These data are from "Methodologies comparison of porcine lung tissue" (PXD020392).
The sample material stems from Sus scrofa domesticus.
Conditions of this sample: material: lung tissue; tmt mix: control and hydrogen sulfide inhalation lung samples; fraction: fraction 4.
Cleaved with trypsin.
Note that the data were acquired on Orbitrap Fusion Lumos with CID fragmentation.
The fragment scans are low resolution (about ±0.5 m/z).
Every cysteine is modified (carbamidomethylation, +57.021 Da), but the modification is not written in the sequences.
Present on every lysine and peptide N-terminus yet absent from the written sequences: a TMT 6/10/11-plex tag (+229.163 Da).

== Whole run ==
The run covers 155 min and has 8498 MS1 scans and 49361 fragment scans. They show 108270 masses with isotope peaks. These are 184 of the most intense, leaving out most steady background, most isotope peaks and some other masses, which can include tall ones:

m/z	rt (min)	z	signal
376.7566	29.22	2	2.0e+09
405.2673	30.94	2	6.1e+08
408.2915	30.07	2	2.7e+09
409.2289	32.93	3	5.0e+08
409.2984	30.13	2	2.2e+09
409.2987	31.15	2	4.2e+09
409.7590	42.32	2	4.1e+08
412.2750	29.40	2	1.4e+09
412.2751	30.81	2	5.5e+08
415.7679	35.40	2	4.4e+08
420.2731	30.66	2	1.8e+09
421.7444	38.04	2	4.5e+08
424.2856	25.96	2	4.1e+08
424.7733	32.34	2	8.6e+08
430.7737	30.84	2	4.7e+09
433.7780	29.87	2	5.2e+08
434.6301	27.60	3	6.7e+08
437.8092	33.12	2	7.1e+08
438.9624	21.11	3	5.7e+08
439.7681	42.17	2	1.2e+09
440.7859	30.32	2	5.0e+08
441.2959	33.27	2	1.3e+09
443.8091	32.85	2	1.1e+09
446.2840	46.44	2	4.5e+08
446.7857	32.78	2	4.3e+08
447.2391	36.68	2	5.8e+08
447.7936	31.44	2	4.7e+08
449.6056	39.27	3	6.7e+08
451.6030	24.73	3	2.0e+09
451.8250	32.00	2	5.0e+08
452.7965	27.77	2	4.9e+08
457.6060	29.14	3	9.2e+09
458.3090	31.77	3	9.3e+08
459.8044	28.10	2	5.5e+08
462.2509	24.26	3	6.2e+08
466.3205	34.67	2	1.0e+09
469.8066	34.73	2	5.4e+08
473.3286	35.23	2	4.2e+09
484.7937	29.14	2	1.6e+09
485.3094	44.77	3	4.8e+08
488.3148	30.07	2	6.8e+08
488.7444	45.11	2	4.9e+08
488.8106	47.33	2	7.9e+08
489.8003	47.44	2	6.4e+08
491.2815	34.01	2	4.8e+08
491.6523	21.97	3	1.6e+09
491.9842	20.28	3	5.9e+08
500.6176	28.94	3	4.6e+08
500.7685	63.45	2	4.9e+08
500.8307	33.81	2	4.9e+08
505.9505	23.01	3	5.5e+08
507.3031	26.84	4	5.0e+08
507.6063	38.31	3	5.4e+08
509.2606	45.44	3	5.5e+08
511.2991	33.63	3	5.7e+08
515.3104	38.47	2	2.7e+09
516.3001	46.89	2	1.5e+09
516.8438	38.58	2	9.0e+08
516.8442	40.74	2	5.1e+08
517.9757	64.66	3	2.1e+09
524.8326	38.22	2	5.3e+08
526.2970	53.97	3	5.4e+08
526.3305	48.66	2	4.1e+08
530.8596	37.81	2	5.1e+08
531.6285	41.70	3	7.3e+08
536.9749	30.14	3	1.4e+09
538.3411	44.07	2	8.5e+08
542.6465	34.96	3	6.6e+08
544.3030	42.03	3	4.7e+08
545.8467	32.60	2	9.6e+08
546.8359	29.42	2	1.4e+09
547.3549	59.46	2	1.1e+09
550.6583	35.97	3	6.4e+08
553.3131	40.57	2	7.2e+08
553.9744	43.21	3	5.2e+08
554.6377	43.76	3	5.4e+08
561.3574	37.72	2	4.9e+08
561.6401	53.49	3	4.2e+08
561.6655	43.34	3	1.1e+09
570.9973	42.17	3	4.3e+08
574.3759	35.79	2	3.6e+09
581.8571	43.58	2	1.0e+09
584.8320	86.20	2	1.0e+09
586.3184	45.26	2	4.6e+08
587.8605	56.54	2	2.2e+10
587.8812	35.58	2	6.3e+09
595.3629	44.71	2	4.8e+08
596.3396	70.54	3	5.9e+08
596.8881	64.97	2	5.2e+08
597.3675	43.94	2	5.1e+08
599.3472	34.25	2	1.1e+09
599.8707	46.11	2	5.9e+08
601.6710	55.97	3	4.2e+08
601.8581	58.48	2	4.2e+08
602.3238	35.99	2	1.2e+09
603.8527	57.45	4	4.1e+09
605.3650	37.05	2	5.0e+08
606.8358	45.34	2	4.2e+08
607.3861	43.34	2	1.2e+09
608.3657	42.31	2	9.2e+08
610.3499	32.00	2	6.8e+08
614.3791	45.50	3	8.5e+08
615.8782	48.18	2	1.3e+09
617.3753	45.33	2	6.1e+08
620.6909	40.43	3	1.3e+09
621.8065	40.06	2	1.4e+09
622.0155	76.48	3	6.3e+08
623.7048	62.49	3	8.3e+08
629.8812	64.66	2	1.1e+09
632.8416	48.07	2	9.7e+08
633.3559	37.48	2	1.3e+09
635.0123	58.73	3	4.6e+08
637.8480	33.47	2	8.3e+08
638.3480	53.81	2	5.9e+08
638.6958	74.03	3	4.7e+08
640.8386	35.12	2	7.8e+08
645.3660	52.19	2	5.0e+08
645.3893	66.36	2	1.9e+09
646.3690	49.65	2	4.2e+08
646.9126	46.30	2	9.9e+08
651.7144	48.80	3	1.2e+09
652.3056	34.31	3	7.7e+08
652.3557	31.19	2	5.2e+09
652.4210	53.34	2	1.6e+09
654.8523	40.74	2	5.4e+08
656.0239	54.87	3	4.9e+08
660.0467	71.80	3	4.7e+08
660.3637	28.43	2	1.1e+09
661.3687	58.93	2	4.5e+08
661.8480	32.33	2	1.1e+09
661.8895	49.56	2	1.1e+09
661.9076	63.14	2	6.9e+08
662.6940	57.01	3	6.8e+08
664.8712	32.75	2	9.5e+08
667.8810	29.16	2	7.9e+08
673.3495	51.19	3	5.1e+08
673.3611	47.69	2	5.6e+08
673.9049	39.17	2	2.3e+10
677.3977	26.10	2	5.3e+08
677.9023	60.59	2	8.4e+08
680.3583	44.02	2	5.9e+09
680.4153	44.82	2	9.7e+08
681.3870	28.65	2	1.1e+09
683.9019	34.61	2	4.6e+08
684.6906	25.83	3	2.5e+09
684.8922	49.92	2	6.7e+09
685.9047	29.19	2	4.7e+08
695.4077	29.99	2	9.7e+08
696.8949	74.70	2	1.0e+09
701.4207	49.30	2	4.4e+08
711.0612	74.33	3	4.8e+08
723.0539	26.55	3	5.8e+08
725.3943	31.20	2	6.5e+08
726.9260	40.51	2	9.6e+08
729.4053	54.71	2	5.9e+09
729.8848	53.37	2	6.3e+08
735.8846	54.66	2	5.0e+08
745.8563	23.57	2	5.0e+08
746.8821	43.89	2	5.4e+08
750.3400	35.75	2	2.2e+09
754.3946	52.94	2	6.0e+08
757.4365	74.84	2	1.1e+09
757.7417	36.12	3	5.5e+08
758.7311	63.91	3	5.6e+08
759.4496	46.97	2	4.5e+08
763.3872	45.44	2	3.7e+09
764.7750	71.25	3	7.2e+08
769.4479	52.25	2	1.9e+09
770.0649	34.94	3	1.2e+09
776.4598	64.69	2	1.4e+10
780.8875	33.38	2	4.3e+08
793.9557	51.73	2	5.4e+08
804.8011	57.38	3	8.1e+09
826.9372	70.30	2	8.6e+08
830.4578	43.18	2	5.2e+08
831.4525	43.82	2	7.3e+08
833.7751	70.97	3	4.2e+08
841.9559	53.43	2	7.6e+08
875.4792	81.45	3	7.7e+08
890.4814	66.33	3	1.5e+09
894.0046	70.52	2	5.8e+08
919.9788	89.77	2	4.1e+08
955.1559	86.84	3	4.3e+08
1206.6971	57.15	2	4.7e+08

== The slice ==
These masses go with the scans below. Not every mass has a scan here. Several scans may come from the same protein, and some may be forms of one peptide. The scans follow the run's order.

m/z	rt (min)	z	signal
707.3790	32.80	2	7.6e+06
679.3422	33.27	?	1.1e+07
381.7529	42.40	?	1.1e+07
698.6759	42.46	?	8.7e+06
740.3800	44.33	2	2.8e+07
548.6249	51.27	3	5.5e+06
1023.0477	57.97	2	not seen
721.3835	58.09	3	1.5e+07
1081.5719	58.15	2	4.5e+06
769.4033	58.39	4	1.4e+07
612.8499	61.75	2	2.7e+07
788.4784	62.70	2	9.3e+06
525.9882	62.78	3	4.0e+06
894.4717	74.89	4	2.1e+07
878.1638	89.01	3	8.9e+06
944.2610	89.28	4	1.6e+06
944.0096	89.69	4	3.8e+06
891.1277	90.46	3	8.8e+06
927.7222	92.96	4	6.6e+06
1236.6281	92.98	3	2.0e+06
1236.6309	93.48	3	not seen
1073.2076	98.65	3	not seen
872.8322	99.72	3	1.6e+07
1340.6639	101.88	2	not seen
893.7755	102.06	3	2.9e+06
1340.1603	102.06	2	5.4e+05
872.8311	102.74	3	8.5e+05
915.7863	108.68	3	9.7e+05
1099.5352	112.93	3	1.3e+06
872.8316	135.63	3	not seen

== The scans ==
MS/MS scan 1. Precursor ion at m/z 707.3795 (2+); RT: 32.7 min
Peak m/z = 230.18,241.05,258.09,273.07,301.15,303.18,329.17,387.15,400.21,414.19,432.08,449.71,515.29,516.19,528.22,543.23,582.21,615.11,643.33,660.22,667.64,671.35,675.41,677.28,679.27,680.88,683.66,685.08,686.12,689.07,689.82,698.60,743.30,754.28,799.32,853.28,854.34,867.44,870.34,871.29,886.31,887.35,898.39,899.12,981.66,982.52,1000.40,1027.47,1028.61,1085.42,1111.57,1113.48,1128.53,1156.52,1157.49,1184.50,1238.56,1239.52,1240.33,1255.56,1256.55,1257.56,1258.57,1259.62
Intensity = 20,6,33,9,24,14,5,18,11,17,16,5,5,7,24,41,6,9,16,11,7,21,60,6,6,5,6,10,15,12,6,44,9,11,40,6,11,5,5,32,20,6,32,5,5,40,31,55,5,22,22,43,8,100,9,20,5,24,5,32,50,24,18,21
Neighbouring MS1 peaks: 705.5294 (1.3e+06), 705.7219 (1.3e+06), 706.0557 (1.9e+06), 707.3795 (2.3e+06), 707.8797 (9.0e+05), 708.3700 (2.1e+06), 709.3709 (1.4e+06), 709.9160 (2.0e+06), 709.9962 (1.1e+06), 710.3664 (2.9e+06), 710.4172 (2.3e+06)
Peptide candidates:
- VAQPELDEQR, 99%
Protein: DDRGK domain-containing protein 1 (DDRGK1, A0A8D0ZYH0)
Matched peaks: y2 303.18; y3 432.08; y5 660.22; y7 886.31; y9 1085.42; y9++ 543.23; b1 329.17; b2 400.21; b3 528.22; b5 754.28; b6 867.44; b7 982.52; b8 1111.57; b9 1239.52; y3-H2O 414.19; a1 301.15; p-H2O++ 698.60; y7 iso1 887.35; b9 iso1 1240.33

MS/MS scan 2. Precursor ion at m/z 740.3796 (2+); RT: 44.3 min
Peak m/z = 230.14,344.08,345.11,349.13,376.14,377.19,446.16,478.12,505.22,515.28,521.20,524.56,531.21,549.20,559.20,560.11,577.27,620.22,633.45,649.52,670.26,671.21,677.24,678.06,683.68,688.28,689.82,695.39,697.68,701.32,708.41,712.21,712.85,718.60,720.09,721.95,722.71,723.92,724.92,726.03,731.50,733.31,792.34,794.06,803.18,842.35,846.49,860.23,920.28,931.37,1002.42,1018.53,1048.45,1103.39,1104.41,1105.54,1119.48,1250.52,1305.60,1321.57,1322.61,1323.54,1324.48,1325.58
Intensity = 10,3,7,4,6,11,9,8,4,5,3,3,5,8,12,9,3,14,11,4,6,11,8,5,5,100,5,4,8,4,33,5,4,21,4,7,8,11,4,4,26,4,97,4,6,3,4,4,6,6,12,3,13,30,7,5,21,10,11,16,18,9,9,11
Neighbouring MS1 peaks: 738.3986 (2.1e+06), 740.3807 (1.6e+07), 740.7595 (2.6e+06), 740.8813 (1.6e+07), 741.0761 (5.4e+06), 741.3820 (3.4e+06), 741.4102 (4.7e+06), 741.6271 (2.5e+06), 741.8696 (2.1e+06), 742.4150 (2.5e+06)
Peptide candidates:
- FTAQDQQAWR, 99%
Protein: AIG1-type G domain-containing protein (A0A8D0RJ16)
Matched peaks: y5 688.28; y6 803.18; y7 931.37; y8 1002.42; y9 1103.39; b1 377.19; b2 478.12; b3 549.20; b4 677.24; b5 792.34; b6 920.28; b7 1048.45; b8 1119.48; b9 1305.60; y2-NH3 344.08; y5-H2O 670.26; y5-NH3 671.21; b3-H2O 531.21; a1 349.13; a3 521.20; p-H2O++ 731.50; b4 iso1 678.06; y9 iso1 1104.41

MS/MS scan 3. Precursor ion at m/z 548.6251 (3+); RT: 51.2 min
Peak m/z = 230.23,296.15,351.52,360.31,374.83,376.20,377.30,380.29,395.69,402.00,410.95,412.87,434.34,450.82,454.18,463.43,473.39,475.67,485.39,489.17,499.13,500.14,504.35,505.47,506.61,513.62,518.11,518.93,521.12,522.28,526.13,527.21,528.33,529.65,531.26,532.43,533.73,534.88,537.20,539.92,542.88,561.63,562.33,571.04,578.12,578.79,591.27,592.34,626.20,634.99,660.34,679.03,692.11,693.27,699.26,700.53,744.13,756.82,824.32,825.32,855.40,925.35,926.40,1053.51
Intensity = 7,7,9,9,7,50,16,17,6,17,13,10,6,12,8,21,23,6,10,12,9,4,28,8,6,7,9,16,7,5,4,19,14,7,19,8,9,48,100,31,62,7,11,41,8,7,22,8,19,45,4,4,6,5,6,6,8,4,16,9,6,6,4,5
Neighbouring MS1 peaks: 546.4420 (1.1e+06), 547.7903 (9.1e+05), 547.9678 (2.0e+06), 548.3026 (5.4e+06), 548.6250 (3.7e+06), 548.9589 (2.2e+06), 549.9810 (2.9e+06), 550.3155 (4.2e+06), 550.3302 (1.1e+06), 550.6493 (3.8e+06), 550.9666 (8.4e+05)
Peptide candidates:
- YNWMTQSQK, 99%
Protein: ATP binding cassette subfamily A member 3 (ABCA3, A0A287AN35)
Matched peaks: y1 376.20; y2 504.35; y3 591.27; y3++ 296.15; y4++ 360.31; y5++ 410.95; b4 824.32; b4++ 412.87; b5 925.35; b5++ 463.43; b6 1053.51; b6++ 527.21; b7++ 571.04; b8++ 634.99; b2-H2O 489.17; b5-H2O++ 454.18; y8++ or b8-H2O++ 626.20; p-H2O+++ 542.88; y1 iso1 377.30; y2 iso1 505.47; y3 iso1 592.34; b4 iso1 825.32; b5 iso1 926.40

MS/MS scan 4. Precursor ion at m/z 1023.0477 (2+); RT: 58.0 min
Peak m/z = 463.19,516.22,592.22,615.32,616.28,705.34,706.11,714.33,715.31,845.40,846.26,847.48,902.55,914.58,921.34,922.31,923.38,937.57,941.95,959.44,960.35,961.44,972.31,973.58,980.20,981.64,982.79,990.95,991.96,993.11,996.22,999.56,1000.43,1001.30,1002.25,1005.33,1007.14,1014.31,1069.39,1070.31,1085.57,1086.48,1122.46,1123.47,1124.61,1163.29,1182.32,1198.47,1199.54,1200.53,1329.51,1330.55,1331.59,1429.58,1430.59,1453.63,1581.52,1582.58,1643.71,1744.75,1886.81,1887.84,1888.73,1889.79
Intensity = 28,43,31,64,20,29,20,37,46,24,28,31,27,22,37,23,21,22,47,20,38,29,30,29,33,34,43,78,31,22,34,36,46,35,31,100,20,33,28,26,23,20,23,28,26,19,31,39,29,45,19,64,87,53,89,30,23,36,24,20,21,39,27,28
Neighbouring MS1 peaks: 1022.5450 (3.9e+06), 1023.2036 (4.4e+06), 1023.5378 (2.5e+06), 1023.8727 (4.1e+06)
Peptide candidates: unidentified

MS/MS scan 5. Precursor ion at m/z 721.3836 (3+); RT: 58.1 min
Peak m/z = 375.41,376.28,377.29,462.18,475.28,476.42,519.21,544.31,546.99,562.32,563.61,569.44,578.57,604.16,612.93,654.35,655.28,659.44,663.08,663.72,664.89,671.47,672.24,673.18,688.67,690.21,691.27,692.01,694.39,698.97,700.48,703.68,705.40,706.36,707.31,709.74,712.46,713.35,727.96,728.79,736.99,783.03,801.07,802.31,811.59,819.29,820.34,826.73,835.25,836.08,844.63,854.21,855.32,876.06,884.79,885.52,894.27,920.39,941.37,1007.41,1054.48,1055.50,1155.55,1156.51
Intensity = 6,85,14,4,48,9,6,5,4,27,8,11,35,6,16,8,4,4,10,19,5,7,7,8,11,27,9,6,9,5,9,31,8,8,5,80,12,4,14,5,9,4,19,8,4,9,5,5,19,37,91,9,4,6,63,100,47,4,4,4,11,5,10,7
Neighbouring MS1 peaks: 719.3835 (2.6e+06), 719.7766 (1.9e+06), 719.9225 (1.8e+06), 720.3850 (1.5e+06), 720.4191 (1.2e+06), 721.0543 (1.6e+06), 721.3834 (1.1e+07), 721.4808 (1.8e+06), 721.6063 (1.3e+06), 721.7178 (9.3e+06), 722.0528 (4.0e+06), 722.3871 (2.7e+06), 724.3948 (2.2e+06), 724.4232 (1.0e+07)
Peptide candidates:
- EGQYFSLTSTEQSVK, 99%
Protein: Nidogen-2 (A0A480IMC2)
Matched peaks: y1 376.28; y2 475.28; y3 562.32; y5 819.29; y6 920.39; y7 1007.41; b6 941.37; b7 1054.48; b8 1155.55; b8++ 578.57; b11++ 736.99; b13++ 844.63; b14++ 894.27; b8-H2O++ 569.44; b9-H2O++ 612.93; b11-H2O++ 727.96; b13-H2O++ 835.25; b14-H2O++ 884.79; b4-NH3 or y4 690.21; b12++ or y12-H2O++ 801.07; y1 iso1 377.29; y2 iso1 476.42; y5 iso1 820.34; b7 iso1 1055.50; b8 iso1 1156.51

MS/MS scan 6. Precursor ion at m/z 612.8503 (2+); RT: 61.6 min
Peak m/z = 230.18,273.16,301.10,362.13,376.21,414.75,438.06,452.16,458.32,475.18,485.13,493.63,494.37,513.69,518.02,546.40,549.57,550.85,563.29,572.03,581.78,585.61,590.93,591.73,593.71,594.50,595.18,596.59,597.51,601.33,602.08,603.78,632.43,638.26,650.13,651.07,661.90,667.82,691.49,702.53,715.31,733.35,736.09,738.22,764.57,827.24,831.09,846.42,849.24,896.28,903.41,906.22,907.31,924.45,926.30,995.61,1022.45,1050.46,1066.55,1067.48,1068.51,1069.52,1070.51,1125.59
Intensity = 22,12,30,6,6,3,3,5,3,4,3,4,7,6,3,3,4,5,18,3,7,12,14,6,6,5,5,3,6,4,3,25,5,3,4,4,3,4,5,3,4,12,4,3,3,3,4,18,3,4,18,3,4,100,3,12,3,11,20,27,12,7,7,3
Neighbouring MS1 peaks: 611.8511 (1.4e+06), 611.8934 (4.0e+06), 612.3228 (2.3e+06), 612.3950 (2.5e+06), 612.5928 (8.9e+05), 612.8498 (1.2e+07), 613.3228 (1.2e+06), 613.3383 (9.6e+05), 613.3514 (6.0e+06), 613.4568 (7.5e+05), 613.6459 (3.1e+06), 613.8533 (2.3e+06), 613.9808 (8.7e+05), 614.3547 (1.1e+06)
Peptide candidates:
- APSFTLGFR, 99%
Protein: Major facilitator superfamily domain containing 10 (A0A8D0MWU5)
Matched peaks: y8 924.45; b1 301.10; b3 485.13; b4 632.43; b5 733.35; b6 846.42; b7 903.41; b8 1050.46; y4-NH3 475.18; b5-H2O 715.31; a1 273.16; p-H2O++ 603.78

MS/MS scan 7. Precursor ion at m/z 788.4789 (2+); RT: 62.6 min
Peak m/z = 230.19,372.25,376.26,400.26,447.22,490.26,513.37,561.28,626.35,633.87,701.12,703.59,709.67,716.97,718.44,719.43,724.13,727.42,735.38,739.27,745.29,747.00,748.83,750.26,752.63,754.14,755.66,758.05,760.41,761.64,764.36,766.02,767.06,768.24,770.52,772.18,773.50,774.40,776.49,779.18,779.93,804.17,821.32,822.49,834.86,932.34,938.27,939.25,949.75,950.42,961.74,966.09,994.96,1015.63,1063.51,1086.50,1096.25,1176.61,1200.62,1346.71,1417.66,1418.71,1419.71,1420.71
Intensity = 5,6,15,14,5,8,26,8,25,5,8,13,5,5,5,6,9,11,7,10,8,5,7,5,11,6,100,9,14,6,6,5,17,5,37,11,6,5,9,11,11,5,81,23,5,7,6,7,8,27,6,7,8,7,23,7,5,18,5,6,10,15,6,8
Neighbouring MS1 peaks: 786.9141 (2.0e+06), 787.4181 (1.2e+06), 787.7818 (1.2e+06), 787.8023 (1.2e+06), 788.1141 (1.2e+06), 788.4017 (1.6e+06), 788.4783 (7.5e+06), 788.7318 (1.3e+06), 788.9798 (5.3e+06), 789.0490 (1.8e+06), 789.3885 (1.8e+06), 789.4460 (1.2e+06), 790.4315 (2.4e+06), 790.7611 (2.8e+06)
Peptide candidates:
- GLLLEPYANK, 99%
Protein: ATP binding cassette subfamily A member 3 (ABCA3, A0A287AN35)
Matched peaks: y1 376.26; y2 490.26; y3 561.28; y4 724.13; y5 821.32; y6 950.42; y7 1063.51; y8 1176.61; b2 400.26; b3 513.37; b4 626.35; b5 755.66; b7 1015.63; b8 1086.50; b9 1200.62; y6-H2O 932.34; a2 372.25; a5 727.42; p-H2O++ 779.18; y5 iso1 822.49

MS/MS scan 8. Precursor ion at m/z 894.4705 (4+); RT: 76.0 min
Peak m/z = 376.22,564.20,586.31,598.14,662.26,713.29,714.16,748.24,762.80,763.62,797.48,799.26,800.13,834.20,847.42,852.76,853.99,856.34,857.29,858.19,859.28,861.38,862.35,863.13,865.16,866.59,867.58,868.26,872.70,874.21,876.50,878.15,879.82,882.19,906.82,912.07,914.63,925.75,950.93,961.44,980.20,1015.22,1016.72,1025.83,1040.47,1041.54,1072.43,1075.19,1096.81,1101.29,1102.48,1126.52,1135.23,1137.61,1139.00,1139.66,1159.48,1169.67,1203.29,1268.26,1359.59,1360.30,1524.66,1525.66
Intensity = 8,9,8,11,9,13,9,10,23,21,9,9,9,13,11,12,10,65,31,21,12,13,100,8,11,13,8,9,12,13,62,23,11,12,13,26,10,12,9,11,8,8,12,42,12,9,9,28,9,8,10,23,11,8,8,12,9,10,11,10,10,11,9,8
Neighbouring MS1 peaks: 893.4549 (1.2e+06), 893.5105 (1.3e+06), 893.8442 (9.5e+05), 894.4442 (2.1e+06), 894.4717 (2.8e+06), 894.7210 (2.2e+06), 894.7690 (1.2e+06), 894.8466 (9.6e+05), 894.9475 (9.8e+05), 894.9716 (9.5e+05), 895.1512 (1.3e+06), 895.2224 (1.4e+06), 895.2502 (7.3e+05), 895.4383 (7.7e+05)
Peptide candidates:
- ELQAQLQEQQVQVEM(+15.99)DMSKPDLTAALR isolated at M+1, 90%
Protein: Desmin (DES, P02540)
Matched peaks: y8 856.34; y13++ 847.42; y14++ 912.07; y15++ 961.44; y16++ 1025.83; y17++ 1075.19; y18++ 1139.00; y19++ 1203.29; b5 799.26; b7 1040.47; b8 1169.67; b11 1524.66; b13++ 876.50; b17++ 1137.61; b19++ 1359.59; y8 iso1 857.29; b7 iso1 1041.54; b11 iso1 1525.66

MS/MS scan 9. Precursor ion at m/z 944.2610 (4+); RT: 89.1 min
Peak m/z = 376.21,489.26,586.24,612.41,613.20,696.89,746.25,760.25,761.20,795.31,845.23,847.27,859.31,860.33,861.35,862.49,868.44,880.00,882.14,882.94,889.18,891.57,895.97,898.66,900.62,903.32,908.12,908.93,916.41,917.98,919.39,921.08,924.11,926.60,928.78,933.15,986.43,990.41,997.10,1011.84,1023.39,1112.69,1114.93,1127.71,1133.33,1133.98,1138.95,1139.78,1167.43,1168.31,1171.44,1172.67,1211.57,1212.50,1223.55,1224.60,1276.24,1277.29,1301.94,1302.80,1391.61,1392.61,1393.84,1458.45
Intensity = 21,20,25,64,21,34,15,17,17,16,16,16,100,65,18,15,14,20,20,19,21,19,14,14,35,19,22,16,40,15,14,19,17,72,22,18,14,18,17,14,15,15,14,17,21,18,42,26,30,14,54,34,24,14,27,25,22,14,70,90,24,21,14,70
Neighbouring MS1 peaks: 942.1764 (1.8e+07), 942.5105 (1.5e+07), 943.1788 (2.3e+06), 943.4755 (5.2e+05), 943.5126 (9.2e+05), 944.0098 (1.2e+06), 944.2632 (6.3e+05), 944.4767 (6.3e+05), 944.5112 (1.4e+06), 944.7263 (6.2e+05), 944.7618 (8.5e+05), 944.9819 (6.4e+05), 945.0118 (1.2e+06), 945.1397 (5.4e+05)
Peptide candidates:
- ASNPFLPSGAPATGPSITNPFQPAPPATLTLNQLR isolated at M+1, 85%
Protein: Epsin 1 (EPN1, A0A8D1LQ33)
Matched peaks: y11 1223.55; y11++ 612.41; y13 1391.61; y14++ 760.25; y18++ 990.41; y21++ 1138.95; y22++ 1167.43; y25++ 1301.94; b5 746.25; b6 859.31; b10 1171.44; b21++ 1127.71; b28++ 1458.45; b6 iso1 860.33; y11 iso1 1224.60; y13 iso1 1392.61

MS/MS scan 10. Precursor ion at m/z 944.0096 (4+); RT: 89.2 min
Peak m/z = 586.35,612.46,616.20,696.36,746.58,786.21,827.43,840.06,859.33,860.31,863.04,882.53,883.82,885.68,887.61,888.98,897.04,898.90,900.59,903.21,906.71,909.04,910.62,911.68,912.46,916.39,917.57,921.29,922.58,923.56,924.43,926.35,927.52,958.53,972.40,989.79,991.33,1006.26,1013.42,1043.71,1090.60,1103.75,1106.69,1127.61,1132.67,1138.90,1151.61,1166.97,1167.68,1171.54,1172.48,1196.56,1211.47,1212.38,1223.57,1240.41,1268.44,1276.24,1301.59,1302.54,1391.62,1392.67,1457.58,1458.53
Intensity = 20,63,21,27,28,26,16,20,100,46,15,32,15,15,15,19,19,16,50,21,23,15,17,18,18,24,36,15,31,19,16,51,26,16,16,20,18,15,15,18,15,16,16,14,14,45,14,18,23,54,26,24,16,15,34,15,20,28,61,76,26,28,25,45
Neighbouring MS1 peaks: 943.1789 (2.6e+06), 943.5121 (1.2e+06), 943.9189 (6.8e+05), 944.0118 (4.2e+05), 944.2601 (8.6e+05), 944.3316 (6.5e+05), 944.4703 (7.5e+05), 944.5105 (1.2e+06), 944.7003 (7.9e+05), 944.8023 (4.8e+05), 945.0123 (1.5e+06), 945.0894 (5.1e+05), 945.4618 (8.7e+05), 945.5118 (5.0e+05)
Peptide candidates:
- ASNPFLPSGAPATGPSITNPFQPAPPATLTLNQLR, 90%
Protein: Epsin 1 (EPN1, A0A8D1LQ33)
Matched peaks: y8 958.53; y11 1223.57; y11++ 612.46; y13 1391.62; y13++ 696.36; y16++ 882.53; y21++ 1138.90; y22++ 1166.97; y25++ 1301.59; y29++ 1457.58; b6 859.33; b10 1171.54; b21++ 1127.61; b28++ 1458.53; b17-H2O++ 888.98; b6 iso1 860.31; b10 iso1 1172.48; y13 iso1 1392.67

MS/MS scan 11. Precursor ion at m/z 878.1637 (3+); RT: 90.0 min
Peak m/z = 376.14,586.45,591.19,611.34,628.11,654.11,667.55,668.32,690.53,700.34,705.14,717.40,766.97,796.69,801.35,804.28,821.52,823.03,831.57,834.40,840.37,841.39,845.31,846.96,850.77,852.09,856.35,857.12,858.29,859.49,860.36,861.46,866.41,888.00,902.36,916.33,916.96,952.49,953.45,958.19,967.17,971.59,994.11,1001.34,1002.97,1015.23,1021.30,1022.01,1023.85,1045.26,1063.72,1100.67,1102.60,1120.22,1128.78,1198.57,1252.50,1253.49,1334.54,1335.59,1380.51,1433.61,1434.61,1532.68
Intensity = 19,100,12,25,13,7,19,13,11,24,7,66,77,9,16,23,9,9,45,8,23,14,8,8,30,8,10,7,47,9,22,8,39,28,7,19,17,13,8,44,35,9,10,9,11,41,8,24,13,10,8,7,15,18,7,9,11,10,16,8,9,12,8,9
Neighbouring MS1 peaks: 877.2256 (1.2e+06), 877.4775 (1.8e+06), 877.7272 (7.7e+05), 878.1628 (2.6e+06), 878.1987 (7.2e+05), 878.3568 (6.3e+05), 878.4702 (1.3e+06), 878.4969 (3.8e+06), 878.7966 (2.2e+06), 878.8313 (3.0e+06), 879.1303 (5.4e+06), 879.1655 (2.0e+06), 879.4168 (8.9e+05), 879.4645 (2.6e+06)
Peptide candidates:
- AVFN(+0.98)GLNQM(+15.99)IVVELGTNPLK, 75%
- AVFNGLN(+0.98)QM(+15.99)IVVELGTNPLK, 10%
Protein: Decorin (DCN, Q9XSD9)
Matched peaks (top candidate): y1 376.14; y3 586.45; y4 700.34; y5 801.35; y6 858.29; y7 971.59; y8 1100.67; b10 1334.54; b11 1433.61; b11++ 717.40; b12 1532.68; b12++ 766.97; b13++ 831.57; b14++ 888.00; b15++ 916.33; b16++ 967.17; b17++ 1023.85; y6-H2O 840.37; b17-H2O++ 1015.23; b18-H2O++ 1063.72; b19-H2O++ 1120.22; y6 iso1 859.49; b10 iso1 1335.59; b11 iso1 1434.61

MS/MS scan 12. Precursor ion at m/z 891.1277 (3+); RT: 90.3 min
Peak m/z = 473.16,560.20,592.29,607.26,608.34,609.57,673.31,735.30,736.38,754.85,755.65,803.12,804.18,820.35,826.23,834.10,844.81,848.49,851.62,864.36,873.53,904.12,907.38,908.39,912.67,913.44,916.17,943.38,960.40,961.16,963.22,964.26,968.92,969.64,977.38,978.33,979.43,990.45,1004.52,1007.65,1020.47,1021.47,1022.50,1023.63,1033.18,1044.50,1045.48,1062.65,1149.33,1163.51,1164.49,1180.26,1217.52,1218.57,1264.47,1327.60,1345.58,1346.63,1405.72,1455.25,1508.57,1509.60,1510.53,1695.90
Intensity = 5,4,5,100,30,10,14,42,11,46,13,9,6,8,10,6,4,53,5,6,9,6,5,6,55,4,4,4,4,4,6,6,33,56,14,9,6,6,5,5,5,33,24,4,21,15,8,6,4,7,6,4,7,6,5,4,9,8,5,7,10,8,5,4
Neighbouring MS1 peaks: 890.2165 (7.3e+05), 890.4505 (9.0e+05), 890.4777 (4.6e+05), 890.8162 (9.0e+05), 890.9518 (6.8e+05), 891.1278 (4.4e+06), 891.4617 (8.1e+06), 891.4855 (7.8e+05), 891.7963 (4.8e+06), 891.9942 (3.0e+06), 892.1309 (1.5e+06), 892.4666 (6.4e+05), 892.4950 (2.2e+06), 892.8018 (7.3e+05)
Peptide candidates:
- SGVSLFSNPVQYWEIQPSTFR, 99%
Protein: Decorin (DCN, Q9XSD9)
Matched peaks: y5 607.26; y6 735.30; y8 977.38; y9 1163.51; y13++ 826.23; b3 473.16; b4 560.20; b6 820.35; b7 907.38; b8 1021.47; b10 1217.52; b11 1345.58; b12 1508.57; b12++ 754.85; b14++ 912.67; b15++ 968.92; b16++ 1033.18; b8-NH3 1004.52; b11-H2O 1327.60; b5 or b11++ 673.31; y5 iso1 608.34; y6 iso1 736.38; y8 iso1 978.33; b8 iso1 1022.50; y9 iso1 1164.49; b10 iso1 1218.57; b11 iso1 1346.63; b12 iso1 1509.60

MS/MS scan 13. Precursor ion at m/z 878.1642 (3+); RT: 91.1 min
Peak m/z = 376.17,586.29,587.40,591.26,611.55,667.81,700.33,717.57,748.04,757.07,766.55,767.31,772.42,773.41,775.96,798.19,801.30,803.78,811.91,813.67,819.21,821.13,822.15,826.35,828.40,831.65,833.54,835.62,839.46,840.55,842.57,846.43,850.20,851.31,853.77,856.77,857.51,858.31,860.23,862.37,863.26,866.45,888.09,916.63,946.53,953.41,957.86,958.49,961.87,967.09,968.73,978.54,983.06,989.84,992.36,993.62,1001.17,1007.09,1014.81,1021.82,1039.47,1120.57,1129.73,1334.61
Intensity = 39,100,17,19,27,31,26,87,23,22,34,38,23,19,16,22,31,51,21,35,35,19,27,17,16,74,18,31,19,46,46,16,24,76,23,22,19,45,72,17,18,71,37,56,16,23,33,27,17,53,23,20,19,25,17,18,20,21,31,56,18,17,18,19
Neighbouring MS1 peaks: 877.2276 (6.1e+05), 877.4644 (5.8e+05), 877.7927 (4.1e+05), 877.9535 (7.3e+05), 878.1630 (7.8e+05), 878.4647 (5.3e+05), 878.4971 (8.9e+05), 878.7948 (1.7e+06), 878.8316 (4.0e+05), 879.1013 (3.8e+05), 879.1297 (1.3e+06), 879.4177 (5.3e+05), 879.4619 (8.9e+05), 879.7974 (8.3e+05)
Peptide candidates:
- AVFN(+0.98)GLNQM(+15.99)IVVELGTNPLK, 75%
- AVFNGLN(+0.98)QM(+15.99)IVVELGTNPLK, 10%
Protein: Decorin (DCN, Q9XSD9)
Matched peaks (top candidate): y1 376.17; y3 586.29; y4 700.33; y5 801.30; y6 858.31; b7 946.53; b10 1334.61; b10++ 667.81; b11++ 717.57; b12++ 767.31; b13++ 831.65; b14++ 888.09; b15++ 916.63; b16++ 967.09; y7-H2O 953.41; y15++ or b16-H2O++ 957.86; y3 iso1 587.40

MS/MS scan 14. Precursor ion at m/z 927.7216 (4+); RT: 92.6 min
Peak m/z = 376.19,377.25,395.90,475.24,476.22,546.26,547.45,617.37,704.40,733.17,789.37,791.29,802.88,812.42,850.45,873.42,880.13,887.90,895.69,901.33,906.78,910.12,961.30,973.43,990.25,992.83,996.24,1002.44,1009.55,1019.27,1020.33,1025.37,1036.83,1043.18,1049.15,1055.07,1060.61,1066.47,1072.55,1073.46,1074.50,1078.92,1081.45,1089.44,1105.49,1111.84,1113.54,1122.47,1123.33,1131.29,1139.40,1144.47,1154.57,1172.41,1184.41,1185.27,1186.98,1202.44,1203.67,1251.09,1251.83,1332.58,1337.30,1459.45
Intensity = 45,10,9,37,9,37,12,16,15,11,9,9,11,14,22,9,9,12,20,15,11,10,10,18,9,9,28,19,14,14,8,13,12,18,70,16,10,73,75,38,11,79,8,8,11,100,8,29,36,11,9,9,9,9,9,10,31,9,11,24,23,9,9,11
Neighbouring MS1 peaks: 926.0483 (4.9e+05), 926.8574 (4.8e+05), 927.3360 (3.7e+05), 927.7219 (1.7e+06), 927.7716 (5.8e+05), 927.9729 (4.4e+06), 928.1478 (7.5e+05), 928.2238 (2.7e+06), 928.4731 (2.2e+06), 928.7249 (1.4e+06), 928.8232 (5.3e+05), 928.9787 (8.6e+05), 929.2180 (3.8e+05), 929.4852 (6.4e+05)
Peptide candidates:
- LQPDELFPYGQSLGDQLLQEGDDESSAAVK, 90%
Protein: Nidogen-2 (A0A480IMC2)
Matched peaks: y1 376.19; y2 475.24; y3 546.26; y4 617.37; y5 704.40; y6 791.29; y13++ 789.37; y15++ 910.12; y17++ 996.24; b5 812.42; b7 1072.55; b9 1332.58; b16++ 1009.55; b17++ 1066.47; b18++ 1122.47; b19++ 1186.98; b20++ 1251.09; b22++ 1337.30; b24++ 1459.45; b18-H2O++ 1113.54; y1 iso1 377.25; y2 iso1 476.22; y3 iso1 547.45; b7 iso1 1073.46

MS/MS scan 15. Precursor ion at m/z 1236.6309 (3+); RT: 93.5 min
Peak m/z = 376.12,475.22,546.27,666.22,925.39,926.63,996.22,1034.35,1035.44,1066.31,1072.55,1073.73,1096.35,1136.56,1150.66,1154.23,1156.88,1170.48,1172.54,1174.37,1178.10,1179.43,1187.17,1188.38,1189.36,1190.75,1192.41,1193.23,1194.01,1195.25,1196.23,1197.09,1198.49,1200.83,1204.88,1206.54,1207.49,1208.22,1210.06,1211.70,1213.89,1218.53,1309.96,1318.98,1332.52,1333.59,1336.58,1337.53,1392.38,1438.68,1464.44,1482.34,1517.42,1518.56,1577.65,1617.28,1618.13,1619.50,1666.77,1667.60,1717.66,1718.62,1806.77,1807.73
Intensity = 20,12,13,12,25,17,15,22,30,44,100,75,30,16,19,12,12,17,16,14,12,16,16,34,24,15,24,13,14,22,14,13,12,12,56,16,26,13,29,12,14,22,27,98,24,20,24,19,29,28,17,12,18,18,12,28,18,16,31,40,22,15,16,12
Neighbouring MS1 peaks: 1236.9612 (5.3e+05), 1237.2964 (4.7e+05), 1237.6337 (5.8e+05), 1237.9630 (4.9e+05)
Same neutral mass as scan 14, in a different charge state. The peaks in common include scan 14's b7, b9, b17++, y1, y2, y3 and y17++.
Peptide candidates:
- LQPDELFPYGQSLGDQLLQEGDDESSAAVK, 99%
Protein: Nidogen-2 (A0A480IMC2)
Matched peaks: y1 376.12; y2 475.22; y3 546.27; y8 1035.44; y10 1207.49; y11 1336.58; y13 1577.65; y17++ 996.22; y19++ 1096.35; y21++ 1188.38; y23++ 1318.98; y24++ 1392.38; y28++ 1619.50; b6 925.39; b7 1072.55; b9 1332.52; b13 1717.66; b17++ 1066.31; b28++ 1617.28; b29++ 1666.77; b4-NH3 666.22; b7 iso1 1073.73; b9 iso1 1333.59; y11 iso1 1337.53; b13 iso1 1718.62

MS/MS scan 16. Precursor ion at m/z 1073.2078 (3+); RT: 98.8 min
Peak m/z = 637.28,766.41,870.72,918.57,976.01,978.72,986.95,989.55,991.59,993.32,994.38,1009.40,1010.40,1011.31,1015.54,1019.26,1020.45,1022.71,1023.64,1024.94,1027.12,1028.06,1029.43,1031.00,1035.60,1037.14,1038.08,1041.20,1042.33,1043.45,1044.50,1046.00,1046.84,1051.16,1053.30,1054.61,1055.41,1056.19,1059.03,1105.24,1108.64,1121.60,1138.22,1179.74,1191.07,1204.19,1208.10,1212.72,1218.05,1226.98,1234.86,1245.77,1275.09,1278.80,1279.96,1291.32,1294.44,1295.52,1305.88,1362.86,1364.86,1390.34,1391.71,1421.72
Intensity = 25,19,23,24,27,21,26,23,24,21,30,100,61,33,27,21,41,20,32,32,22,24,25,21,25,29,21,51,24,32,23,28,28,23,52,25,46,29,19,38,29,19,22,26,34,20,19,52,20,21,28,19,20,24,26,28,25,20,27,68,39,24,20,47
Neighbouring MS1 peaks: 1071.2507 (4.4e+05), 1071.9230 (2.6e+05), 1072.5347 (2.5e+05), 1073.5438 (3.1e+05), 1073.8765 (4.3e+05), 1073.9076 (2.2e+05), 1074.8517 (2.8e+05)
Peptide candidates:
- VPSSSYGAGELLDFSLADAVN(+0.98)QEFLTTR, 60%
- VPSSSYGAGELLDFSLADAVNQ(+0.98)EFLTTR, 30%
Protein: Desmin (DES, P02540)
Matched peaks (top candidate): y5 637.28; y6 766.41; y8 1009.40; y9 1108.64; y10 1179.74; y11 1294.44; b9 1035.60; b15++ 870.72; b18++ 1020.45; b19++ 1055.41; b20++ 1105.24; b22++ 1226.98; b23++ 1291.32; b24++ 1364.86; y8 iso1 1010.40; y11 iso1 1295.52

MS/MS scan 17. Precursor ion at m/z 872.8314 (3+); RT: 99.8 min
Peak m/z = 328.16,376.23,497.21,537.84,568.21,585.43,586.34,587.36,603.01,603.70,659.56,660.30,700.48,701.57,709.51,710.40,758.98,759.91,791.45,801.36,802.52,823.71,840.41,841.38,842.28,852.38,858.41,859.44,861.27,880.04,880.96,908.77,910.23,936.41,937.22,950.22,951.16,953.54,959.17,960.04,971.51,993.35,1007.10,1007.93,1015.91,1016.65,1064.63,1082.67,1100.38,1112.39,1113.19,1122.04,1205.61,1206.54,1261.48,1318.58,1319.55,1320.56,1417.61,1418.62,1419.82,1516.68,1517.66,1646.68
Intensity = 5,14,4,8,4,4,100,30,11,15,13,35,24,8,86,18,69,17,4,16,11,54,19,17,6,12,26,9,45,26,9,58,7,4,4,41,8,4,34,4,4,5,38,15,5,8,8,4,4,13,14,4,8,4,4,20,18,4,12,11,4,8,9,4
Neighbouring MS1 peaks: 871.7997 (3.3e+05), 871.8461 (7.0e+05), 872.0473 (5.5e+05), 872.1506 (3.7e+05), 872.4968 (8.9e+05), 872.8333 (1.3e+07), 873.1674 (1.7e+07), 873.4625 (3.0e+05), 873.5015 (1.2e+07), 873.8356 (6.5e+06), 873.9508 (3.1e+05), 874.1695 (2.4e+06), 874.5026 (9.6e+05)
Peptide candidates:
- AVFN(+0.98)GLNQMIVVELGTNPLK, 75%
- AVFNGLN(+0.98)QMIVVELGTNPLK, 20%
- AVFNGLNQ(+0.98)MIVVELGTNPLK, 5%
Protein: Decorin (DCN, Q9XSD9)
Matched peaks (top candidate): y1 376.23; y3 586.34; y5 801.36; y6 858.41; y7 971.51; b8++ 537.84; b9 1205.61; b10 1318.58; b10++ 660.30; b11 1417.61; b11++ 709.51; b12 1516.68; b12++ 758.98; b13++ 823.71; b14++ 880.04; b15++ 908.77; b16++ 959.17; b17++ 1015.91; b18++ 1064.63; y6-H2O 840.41; y7-H2O 953.54; y8-H2O 1082.67; b17-H2O++ 1007.10; y4 or b11-H2O++ 700.48; y3 iso1 587.36; y6 iso1 859.44; b9 iso1 1206.54; b10 iso1 1319.55; b11 iso1 1418.62; b12 iso1 1517.66

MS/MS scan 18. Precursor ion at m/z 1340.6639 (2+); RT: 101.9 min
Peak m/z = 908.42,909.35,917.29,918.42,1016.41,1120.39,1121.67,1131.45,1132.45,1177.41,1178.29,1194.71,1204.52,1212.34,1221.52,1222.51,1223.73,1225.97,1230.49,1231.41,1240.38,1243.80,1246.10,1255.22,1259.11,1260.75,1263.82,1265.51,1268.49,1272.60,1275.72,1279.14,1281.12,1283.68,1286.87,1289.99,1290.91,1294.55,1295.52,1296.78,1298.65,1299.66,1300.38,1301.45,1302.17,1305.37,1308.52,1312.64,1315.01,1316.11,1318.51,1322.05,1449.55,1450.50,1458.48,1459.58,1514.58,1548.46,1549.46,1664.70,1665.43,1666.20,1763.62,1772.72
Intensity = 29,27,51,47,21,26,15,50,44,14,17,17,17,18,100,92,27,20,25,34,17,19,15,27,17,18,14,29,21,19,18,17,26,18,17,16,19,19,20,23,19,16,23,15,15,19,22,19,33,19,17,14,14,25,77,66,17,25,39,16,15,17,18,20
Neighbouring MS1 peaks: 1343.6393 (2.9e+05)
Peptide candidates:
- WAEWDVDVLDTPDLFSSEVAR isolated at M+1, 70%
Protein: AIG1-type G domain-containing protein (A0A8D0RJ16), if the peptide is right
Matched peaks: y8 908.42; y10 1120.39; y11 1221.52; y13 1449.55; b5 917.29; b6 1016.41; b7 1131.45; b8 1230.49; b10 1458.48; y11-NH3 1204.52; y12-H2O 1318.51; b7 iso1 1132.45; y11 iso1 1222.51; b10 iso1 1459.58

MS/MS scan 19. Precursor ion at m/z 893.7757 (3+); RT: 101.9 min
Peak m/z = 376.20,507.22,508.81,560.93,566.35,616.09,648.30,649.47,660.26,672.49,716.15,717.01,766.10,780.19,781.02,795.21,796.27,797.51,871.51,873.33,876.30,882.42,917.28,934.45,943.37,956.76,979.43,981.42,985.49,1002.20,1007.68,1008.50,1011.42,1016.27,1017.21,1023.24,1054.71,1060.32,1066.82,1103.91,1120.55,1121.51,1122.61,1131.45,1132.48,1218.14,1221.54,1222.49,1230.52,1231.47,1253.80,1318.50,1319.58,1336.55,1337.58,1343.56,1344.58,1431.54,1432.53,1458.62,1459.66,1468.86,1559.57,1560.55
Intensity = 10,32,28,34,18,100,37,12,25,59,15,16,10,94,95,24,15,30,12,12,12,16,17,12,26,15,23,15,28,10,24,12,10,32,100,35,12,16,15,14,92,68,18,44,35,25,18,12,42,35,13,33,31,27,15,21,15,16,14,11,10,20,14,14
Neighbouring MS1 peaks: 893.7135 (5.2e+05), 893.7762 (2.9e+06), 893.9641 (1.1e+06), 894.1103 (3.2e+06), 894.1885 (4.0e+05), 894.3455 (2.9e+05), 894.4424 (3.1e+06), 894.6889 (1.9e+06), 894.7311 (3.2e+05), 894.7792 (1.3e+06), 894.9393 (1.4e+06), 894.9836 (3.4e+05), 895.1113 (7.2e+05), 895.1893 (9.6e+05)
Peptide candidates:
- WAEWDVDVLDTPDLFSSEVAR, 99%
Protein: AIG1-type G domain-containing protein (A0A8D0RJ16)
Matched peaks: y6 648.30; y7 795.21; y9 1023.24; y10 1120.55; y10++ 560.93; y11 1221.54; y12 1336.55; y16++ 882.42; b3 616.09; b5 917.28; b7 1131.45; b7++ 566.35; b8 1230.52; b9 1343.56; b9++ 672.49; b10 1458.62; b11 1559.57; b11++ 780.19; b14++ 943.37; b16++ 1060.32; b17++ 1103.91; b15-H2O++ 1007.68; b15++ or b6 1016.27; y6 iso1 649.47; y7 iso1 796.27; y10 iso1 1121.51; y11 iso1 1222.49; b8 iso1 1231.47; y12 iso1 1337.58; b9 iso1 1344.58; b10 iso1 1459.66; b11 iso1 1560.55

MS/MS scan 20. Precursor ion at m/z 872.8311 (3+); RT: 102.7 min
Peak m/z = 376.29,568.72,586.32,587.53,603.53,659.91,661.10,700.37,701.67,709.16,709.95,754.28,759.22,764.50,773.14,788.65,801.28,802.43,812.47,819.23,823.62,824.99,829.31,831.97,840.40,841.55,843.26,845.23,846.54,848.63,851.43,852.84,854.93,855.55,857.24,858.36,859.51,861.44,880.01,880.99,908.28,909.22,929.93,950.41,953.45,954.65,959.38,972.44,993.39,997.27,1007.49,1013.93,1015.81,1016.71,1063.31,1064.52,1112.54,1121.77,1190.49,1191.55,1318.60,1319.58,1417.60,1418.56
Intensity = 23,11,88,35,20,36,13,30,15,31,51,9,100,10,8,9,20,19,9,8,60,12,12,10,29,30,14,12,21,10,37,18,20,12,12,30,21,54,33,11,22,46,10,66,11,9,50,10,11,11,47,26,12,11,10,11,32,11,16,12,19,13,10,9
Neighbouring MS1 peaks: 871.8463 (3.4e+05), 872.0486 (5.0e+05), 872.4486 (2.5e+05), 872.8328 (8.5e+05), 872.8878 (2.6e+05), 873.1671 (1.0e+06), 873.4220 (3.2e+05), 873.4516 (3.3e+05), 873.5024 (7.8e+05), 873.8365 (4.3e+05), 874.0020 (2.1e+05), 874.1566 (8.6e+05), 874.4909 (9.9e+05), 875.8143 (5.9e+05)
Peptide candidates:
- AVFNGLN(+0.98)QMIVVELGTNPLK, 45%
- AVFN(+0.98)GLNQMIVVELGTNPLK, 45%
- AVFNGLNQ(+0.98)MIVVELGTNPLK, 10%
Protein: Decorin (DCN, Q9XSD9)
Matched peaks (top candidate): y1 376.29; y3 586.32; y5 801.28; y6 858.36; b10 1318.60; b10++ 659.91; b11 1417.60; b11++ 709.16; b12++ 759.22; b13++ 823.62; b14++ 880.01; b15++ 908.28; b16++ 959.38; b18++ 1064.52; y6-H2O 840.40; y7-H2O 953.45; y15++ or b16-H2O++ 950.41; y6 iso1 859.51; y7-H2O iso1 954.65; b10 iso1 1319.58; b11 iso1 1418.56

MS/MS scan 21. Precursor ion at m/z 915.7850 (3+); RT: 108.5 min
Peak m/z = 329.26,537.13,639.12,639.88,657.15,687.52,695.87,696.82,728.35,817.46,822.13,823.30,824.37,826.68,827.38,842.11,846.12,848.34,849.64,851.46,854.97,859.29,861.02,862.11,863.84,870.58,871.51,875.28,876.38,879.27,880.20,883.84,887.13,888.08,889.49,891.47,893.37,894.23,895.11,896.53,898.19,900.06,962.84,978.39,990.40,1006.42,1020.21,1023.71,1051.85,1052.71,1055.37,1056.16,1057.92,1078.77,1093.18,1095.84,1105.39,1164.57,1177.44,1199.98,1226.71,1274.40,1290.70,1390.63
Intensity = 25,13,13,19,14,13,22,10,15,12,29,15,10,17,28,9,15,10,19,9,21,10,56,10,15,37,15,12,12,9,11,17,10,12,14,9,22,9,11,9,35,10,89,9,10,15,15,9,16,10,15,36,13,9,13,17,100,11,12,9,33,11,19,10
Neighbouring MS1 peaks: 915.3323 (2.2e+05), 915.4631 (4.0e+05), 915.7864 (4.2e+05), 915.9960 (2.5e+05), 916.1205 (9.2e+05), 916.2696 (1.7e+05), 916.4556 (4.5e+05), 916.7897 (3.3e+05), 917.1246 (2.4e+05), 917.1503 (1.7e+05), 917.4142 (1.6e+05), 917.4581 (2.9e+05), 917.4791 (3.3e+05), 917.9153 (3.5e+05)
Peptide candidates:
- VPSSSYGAGELLDFSLADAVNQEF, 90%
Protein: Desmin (DES, P02540)
Matched peaks: y4 537.13; y7 822.13; y8 893.37; y9 1006.42; b1 329.26; b8 978.39; b10 1164.57; b12 1390.63; b12++ 695.87; b15++ 870.58; b17++ 962.84; b18++ 1020.21; b19++ 1055.37; b20++ 1105.39; b23++ 1290.70; y8-NH3 876.38; b7-H2O 889.49; y7 iso1 823.30; y8 iso1 894.23

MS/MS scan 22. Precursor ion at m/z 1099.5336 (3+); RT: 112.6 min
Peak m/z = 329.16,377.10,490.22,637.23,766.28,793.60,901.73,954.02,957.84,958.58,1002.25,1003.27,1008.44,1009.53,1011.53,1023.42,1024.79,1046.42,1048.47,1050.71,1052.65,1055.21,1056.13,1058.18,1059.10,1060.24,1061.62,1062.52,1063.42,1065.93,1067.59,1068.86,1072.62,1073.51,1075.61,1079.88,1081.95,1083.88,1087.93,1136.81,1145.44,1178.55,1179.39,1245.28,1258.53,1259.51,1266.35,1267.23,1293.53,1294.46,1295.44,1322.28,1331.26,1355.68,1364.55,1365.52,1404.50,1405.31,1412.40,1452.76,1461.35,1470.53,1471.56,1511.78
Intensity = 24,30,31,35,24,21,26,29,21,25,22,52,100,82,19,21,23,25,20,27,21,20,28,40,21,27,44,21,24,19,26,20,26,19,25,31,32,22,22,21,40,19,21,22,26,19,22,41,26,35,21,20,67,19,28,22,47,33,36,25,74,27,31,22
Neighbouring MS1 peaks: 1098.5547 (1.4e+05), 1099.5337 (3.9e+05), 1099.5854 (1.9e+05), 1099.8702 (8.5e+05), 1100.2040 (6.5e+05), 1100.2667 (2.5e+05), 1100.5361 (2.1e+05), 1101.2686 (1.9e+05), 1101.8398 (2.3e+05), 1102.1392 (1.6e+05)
Peptide candidates:
- VPSSS(+79.97)YGAGELLDFSLADAVNQEFLTTR, 30%
- VPSS(+79.97)SYGAGELLDFSLADAVNQEFLTTR, 25%
- VPS(+79.97)SSYGAGELLDFSLADAVNQEFLTTR, 25%
- VPSSSY(+79.97)GAGELLDFSLADAVNQEFLTTR, 5%
Protein: Desmin (DES, P02540)
Matched peaks (top candidate): y3 377.10; y4 490.22; y5 637.23; y6 766.28; y8 1008.44; y10 1178.55; y11 1293.53; y12 1364.55; b1 329.16; b12 1470.53; b17++ 1002.25; b20++ 1145.44; b24++ 1404.50; b16-H2O++ 957.84; b19-H3PO4++ 1046.42; y8 iso1 1009.53; y12 iso1 1365.52; b12 iso1 1471.56

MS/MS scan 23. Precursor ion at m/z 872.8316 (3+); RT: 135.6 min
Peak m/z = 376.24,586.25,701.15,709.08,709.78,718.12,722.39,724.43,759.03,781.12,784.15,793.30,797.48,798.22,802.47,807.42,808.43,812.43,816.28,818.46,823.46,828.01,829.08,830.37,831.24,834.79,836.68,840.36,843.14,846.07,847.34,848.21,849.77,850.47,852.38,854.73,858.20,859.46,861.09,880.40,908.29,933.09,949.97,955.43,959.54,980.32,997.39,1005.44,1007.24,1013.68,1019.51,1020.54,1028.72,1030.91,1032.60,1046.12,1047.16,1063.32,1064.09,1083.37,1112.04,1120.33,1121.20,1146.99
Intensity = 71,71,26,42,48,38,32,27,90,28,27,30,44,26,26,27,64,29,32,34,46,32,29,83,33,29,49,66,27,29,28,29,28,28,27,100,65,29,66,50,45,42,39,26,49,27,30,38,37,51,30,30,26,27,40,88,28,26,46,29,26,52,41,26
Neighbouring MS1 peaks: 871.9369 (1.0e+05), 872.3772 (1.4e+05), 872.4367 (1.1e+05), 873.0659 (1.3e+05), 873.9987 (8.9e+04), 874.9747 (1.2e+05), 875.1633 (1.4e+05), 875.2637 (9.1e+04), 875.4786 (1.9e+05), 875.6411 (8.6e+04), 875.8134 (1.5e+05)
Peptide candidates:
- AVFNGLN(+0.98)QMIVVELGTNPLK, 25%
- AVFN(+0.98)GLNQMIVVELGTNPLK, 20%
- AVFNGLNQMIVVELGTN(+0.98)PLK, 10%
- AVFNGLNQ(+0.98)MIVVELGTNPLK, 10%
Protein: Decorin (DCN, Q9XSD9), if the peptide is right
Matched peaks (top candidate): y1 376.24; y3 586.25; y6 858.20; y15++ 949.97; b5 718.12; b11++ 709.78; b12++ 759.03; b13++ 823.46; b14++ 880.40; b15++ 908.29; b19-H2O++ 1112.04

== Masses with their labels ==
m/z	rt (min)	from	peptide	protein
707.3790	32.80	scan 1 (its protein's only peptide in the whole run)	VAQPELDEQR	DDRGK1 (rests on one peptide)
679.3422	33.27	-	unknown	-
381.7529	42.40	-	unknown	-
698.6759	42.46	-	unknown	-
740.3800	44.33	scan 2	FTAQDQQAWR	AIG1-type G domain-containing protein (A0A8D0RJ16)
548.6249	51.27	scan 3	YNWMTQSQK	ABCA3
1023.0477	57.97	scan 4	unknown	-
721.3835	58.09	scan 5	EGQYFSLTSTEQSVK	Nidogen-2 (A0A480IMC2)
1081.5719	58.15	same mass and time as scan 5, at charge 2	EGQYFSLTSTEQSVK	Nidogen-2 (A0A480IMC2)
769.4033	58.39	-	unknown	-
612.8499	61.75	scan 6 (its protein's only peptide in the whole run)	APSFTLGFR	Major facilitator superfamily domain containing 10 (A0A8D0MWU5) (rests on one peptide)
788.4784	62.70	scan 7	GLLLEPYANK	ABCA3
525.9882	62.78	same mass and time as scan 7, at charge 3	GLLLEPYANK	ABCA3
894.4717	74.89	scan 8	ELQAQLQEQQVQVEM(+15.99)DMSKPDLTAALR isolated at M+1	DES
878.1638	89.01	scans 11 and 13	AVFN(+0.98)GLNQM(+15.99)IVVELGTNPLK (site uncertain)	DCN
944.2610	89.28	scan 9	ASNPFLPSGAPATGPSITNPFQPAPPATLTLNQLR isolated at M+1	EPN1
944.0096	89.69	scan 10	ASNPFLPSGAPATGPSITNPFQPAPPATLTLNQLR	EPN1
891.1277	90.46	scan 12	SGVSLFSNPVQYWEIQPSTFR	DCN
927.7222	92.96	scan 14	LQPDELFPYGQSLGDQLLQEGDDESSAAVK	Nidogen-2 (A0A480IMC2)
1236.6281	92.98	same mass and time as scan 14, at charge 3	LQPDELFPYGQSLGDQLLQEGDDESSAAVK	Nidogen-2 (A0A480IMC2)
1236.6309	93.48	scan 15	LQPDELFPYGQSLGDQLLQEGDDESSAAVK	Nidogen-2 (A0A480IMC2)
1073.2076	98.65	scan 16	VPSSSYGAGELLDFSLADAVN(+0.98)QEFLTTR (site uncertain)	DES
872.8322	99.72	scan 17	AVFN(+0.98)GLNQMIVVELGTNPLK (site uncertain)	DCN
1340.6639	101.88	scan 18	WAEWDVDVLDTPDLFSSEVAR isolated at M+1 (uncertain)	AIG1-type G domain-containing protein (A0A8D0RJ16), if the peptide is right
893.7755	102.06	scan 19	WAEWDVDVLDTPDLFSSEVAR	AIG1-type G domain-containing protein (A0A8D0RJ16)
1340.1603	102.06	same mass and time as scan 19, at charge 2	WAEWDVDVLDTPDLFSSEVAR	AIG1-type G domain-containing protein (A0A8D0RJ16)
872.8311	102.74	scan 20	AVFNGLN(+0.98)QMIVVELGTNPLK (site uncertain)	DCN
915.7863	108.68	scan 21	VPSSSYGAGELLDFSLADAVNQEF	DES
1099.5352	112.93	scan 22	VPSSS(+79.97)YGAGELLDFSLADAVNQEFLTTR (site uncertain)	DES
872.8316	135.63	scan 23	AVFNGLN(+0.98)QMIVVELGTNPLK (only a guess)	DCN, if the peptide is right

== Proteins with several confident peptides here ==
- Scans 2 and 19: 2 peptides of AIG1-type G domain-containing protein (A0A8D0RJ16). These scans cover residues 255-275 and 306-315 of its 474 residues. Scan 18 may belong here too.
- Scans 3 and 7: 2 peptides of ATP binding cassette subfamily A member 3 (ABCA3, A0A287AN35). These scans cover residues 396-404 and 1584-1593 of its 1787 residues.
- Scans 5, 14 and 15: 2 peptides of Nidogen-2 (A0A480IMC2). These scans cover residues 29-58 and 237-251 of its 1242 residues.
- Scans 8, 16, 21 and 22: 3 peptides of Desmin (DES, P02540). These scans cover residues 79-106 and 250-276 of its 471 residues.
- Scans 11, 12, 13, 17 and 20: 2 peptides of Decorin (DCN, Q9XSD9). These scans cover residues 169-188 and 326-346 of its 360 residues. Scan 23 may belong here too.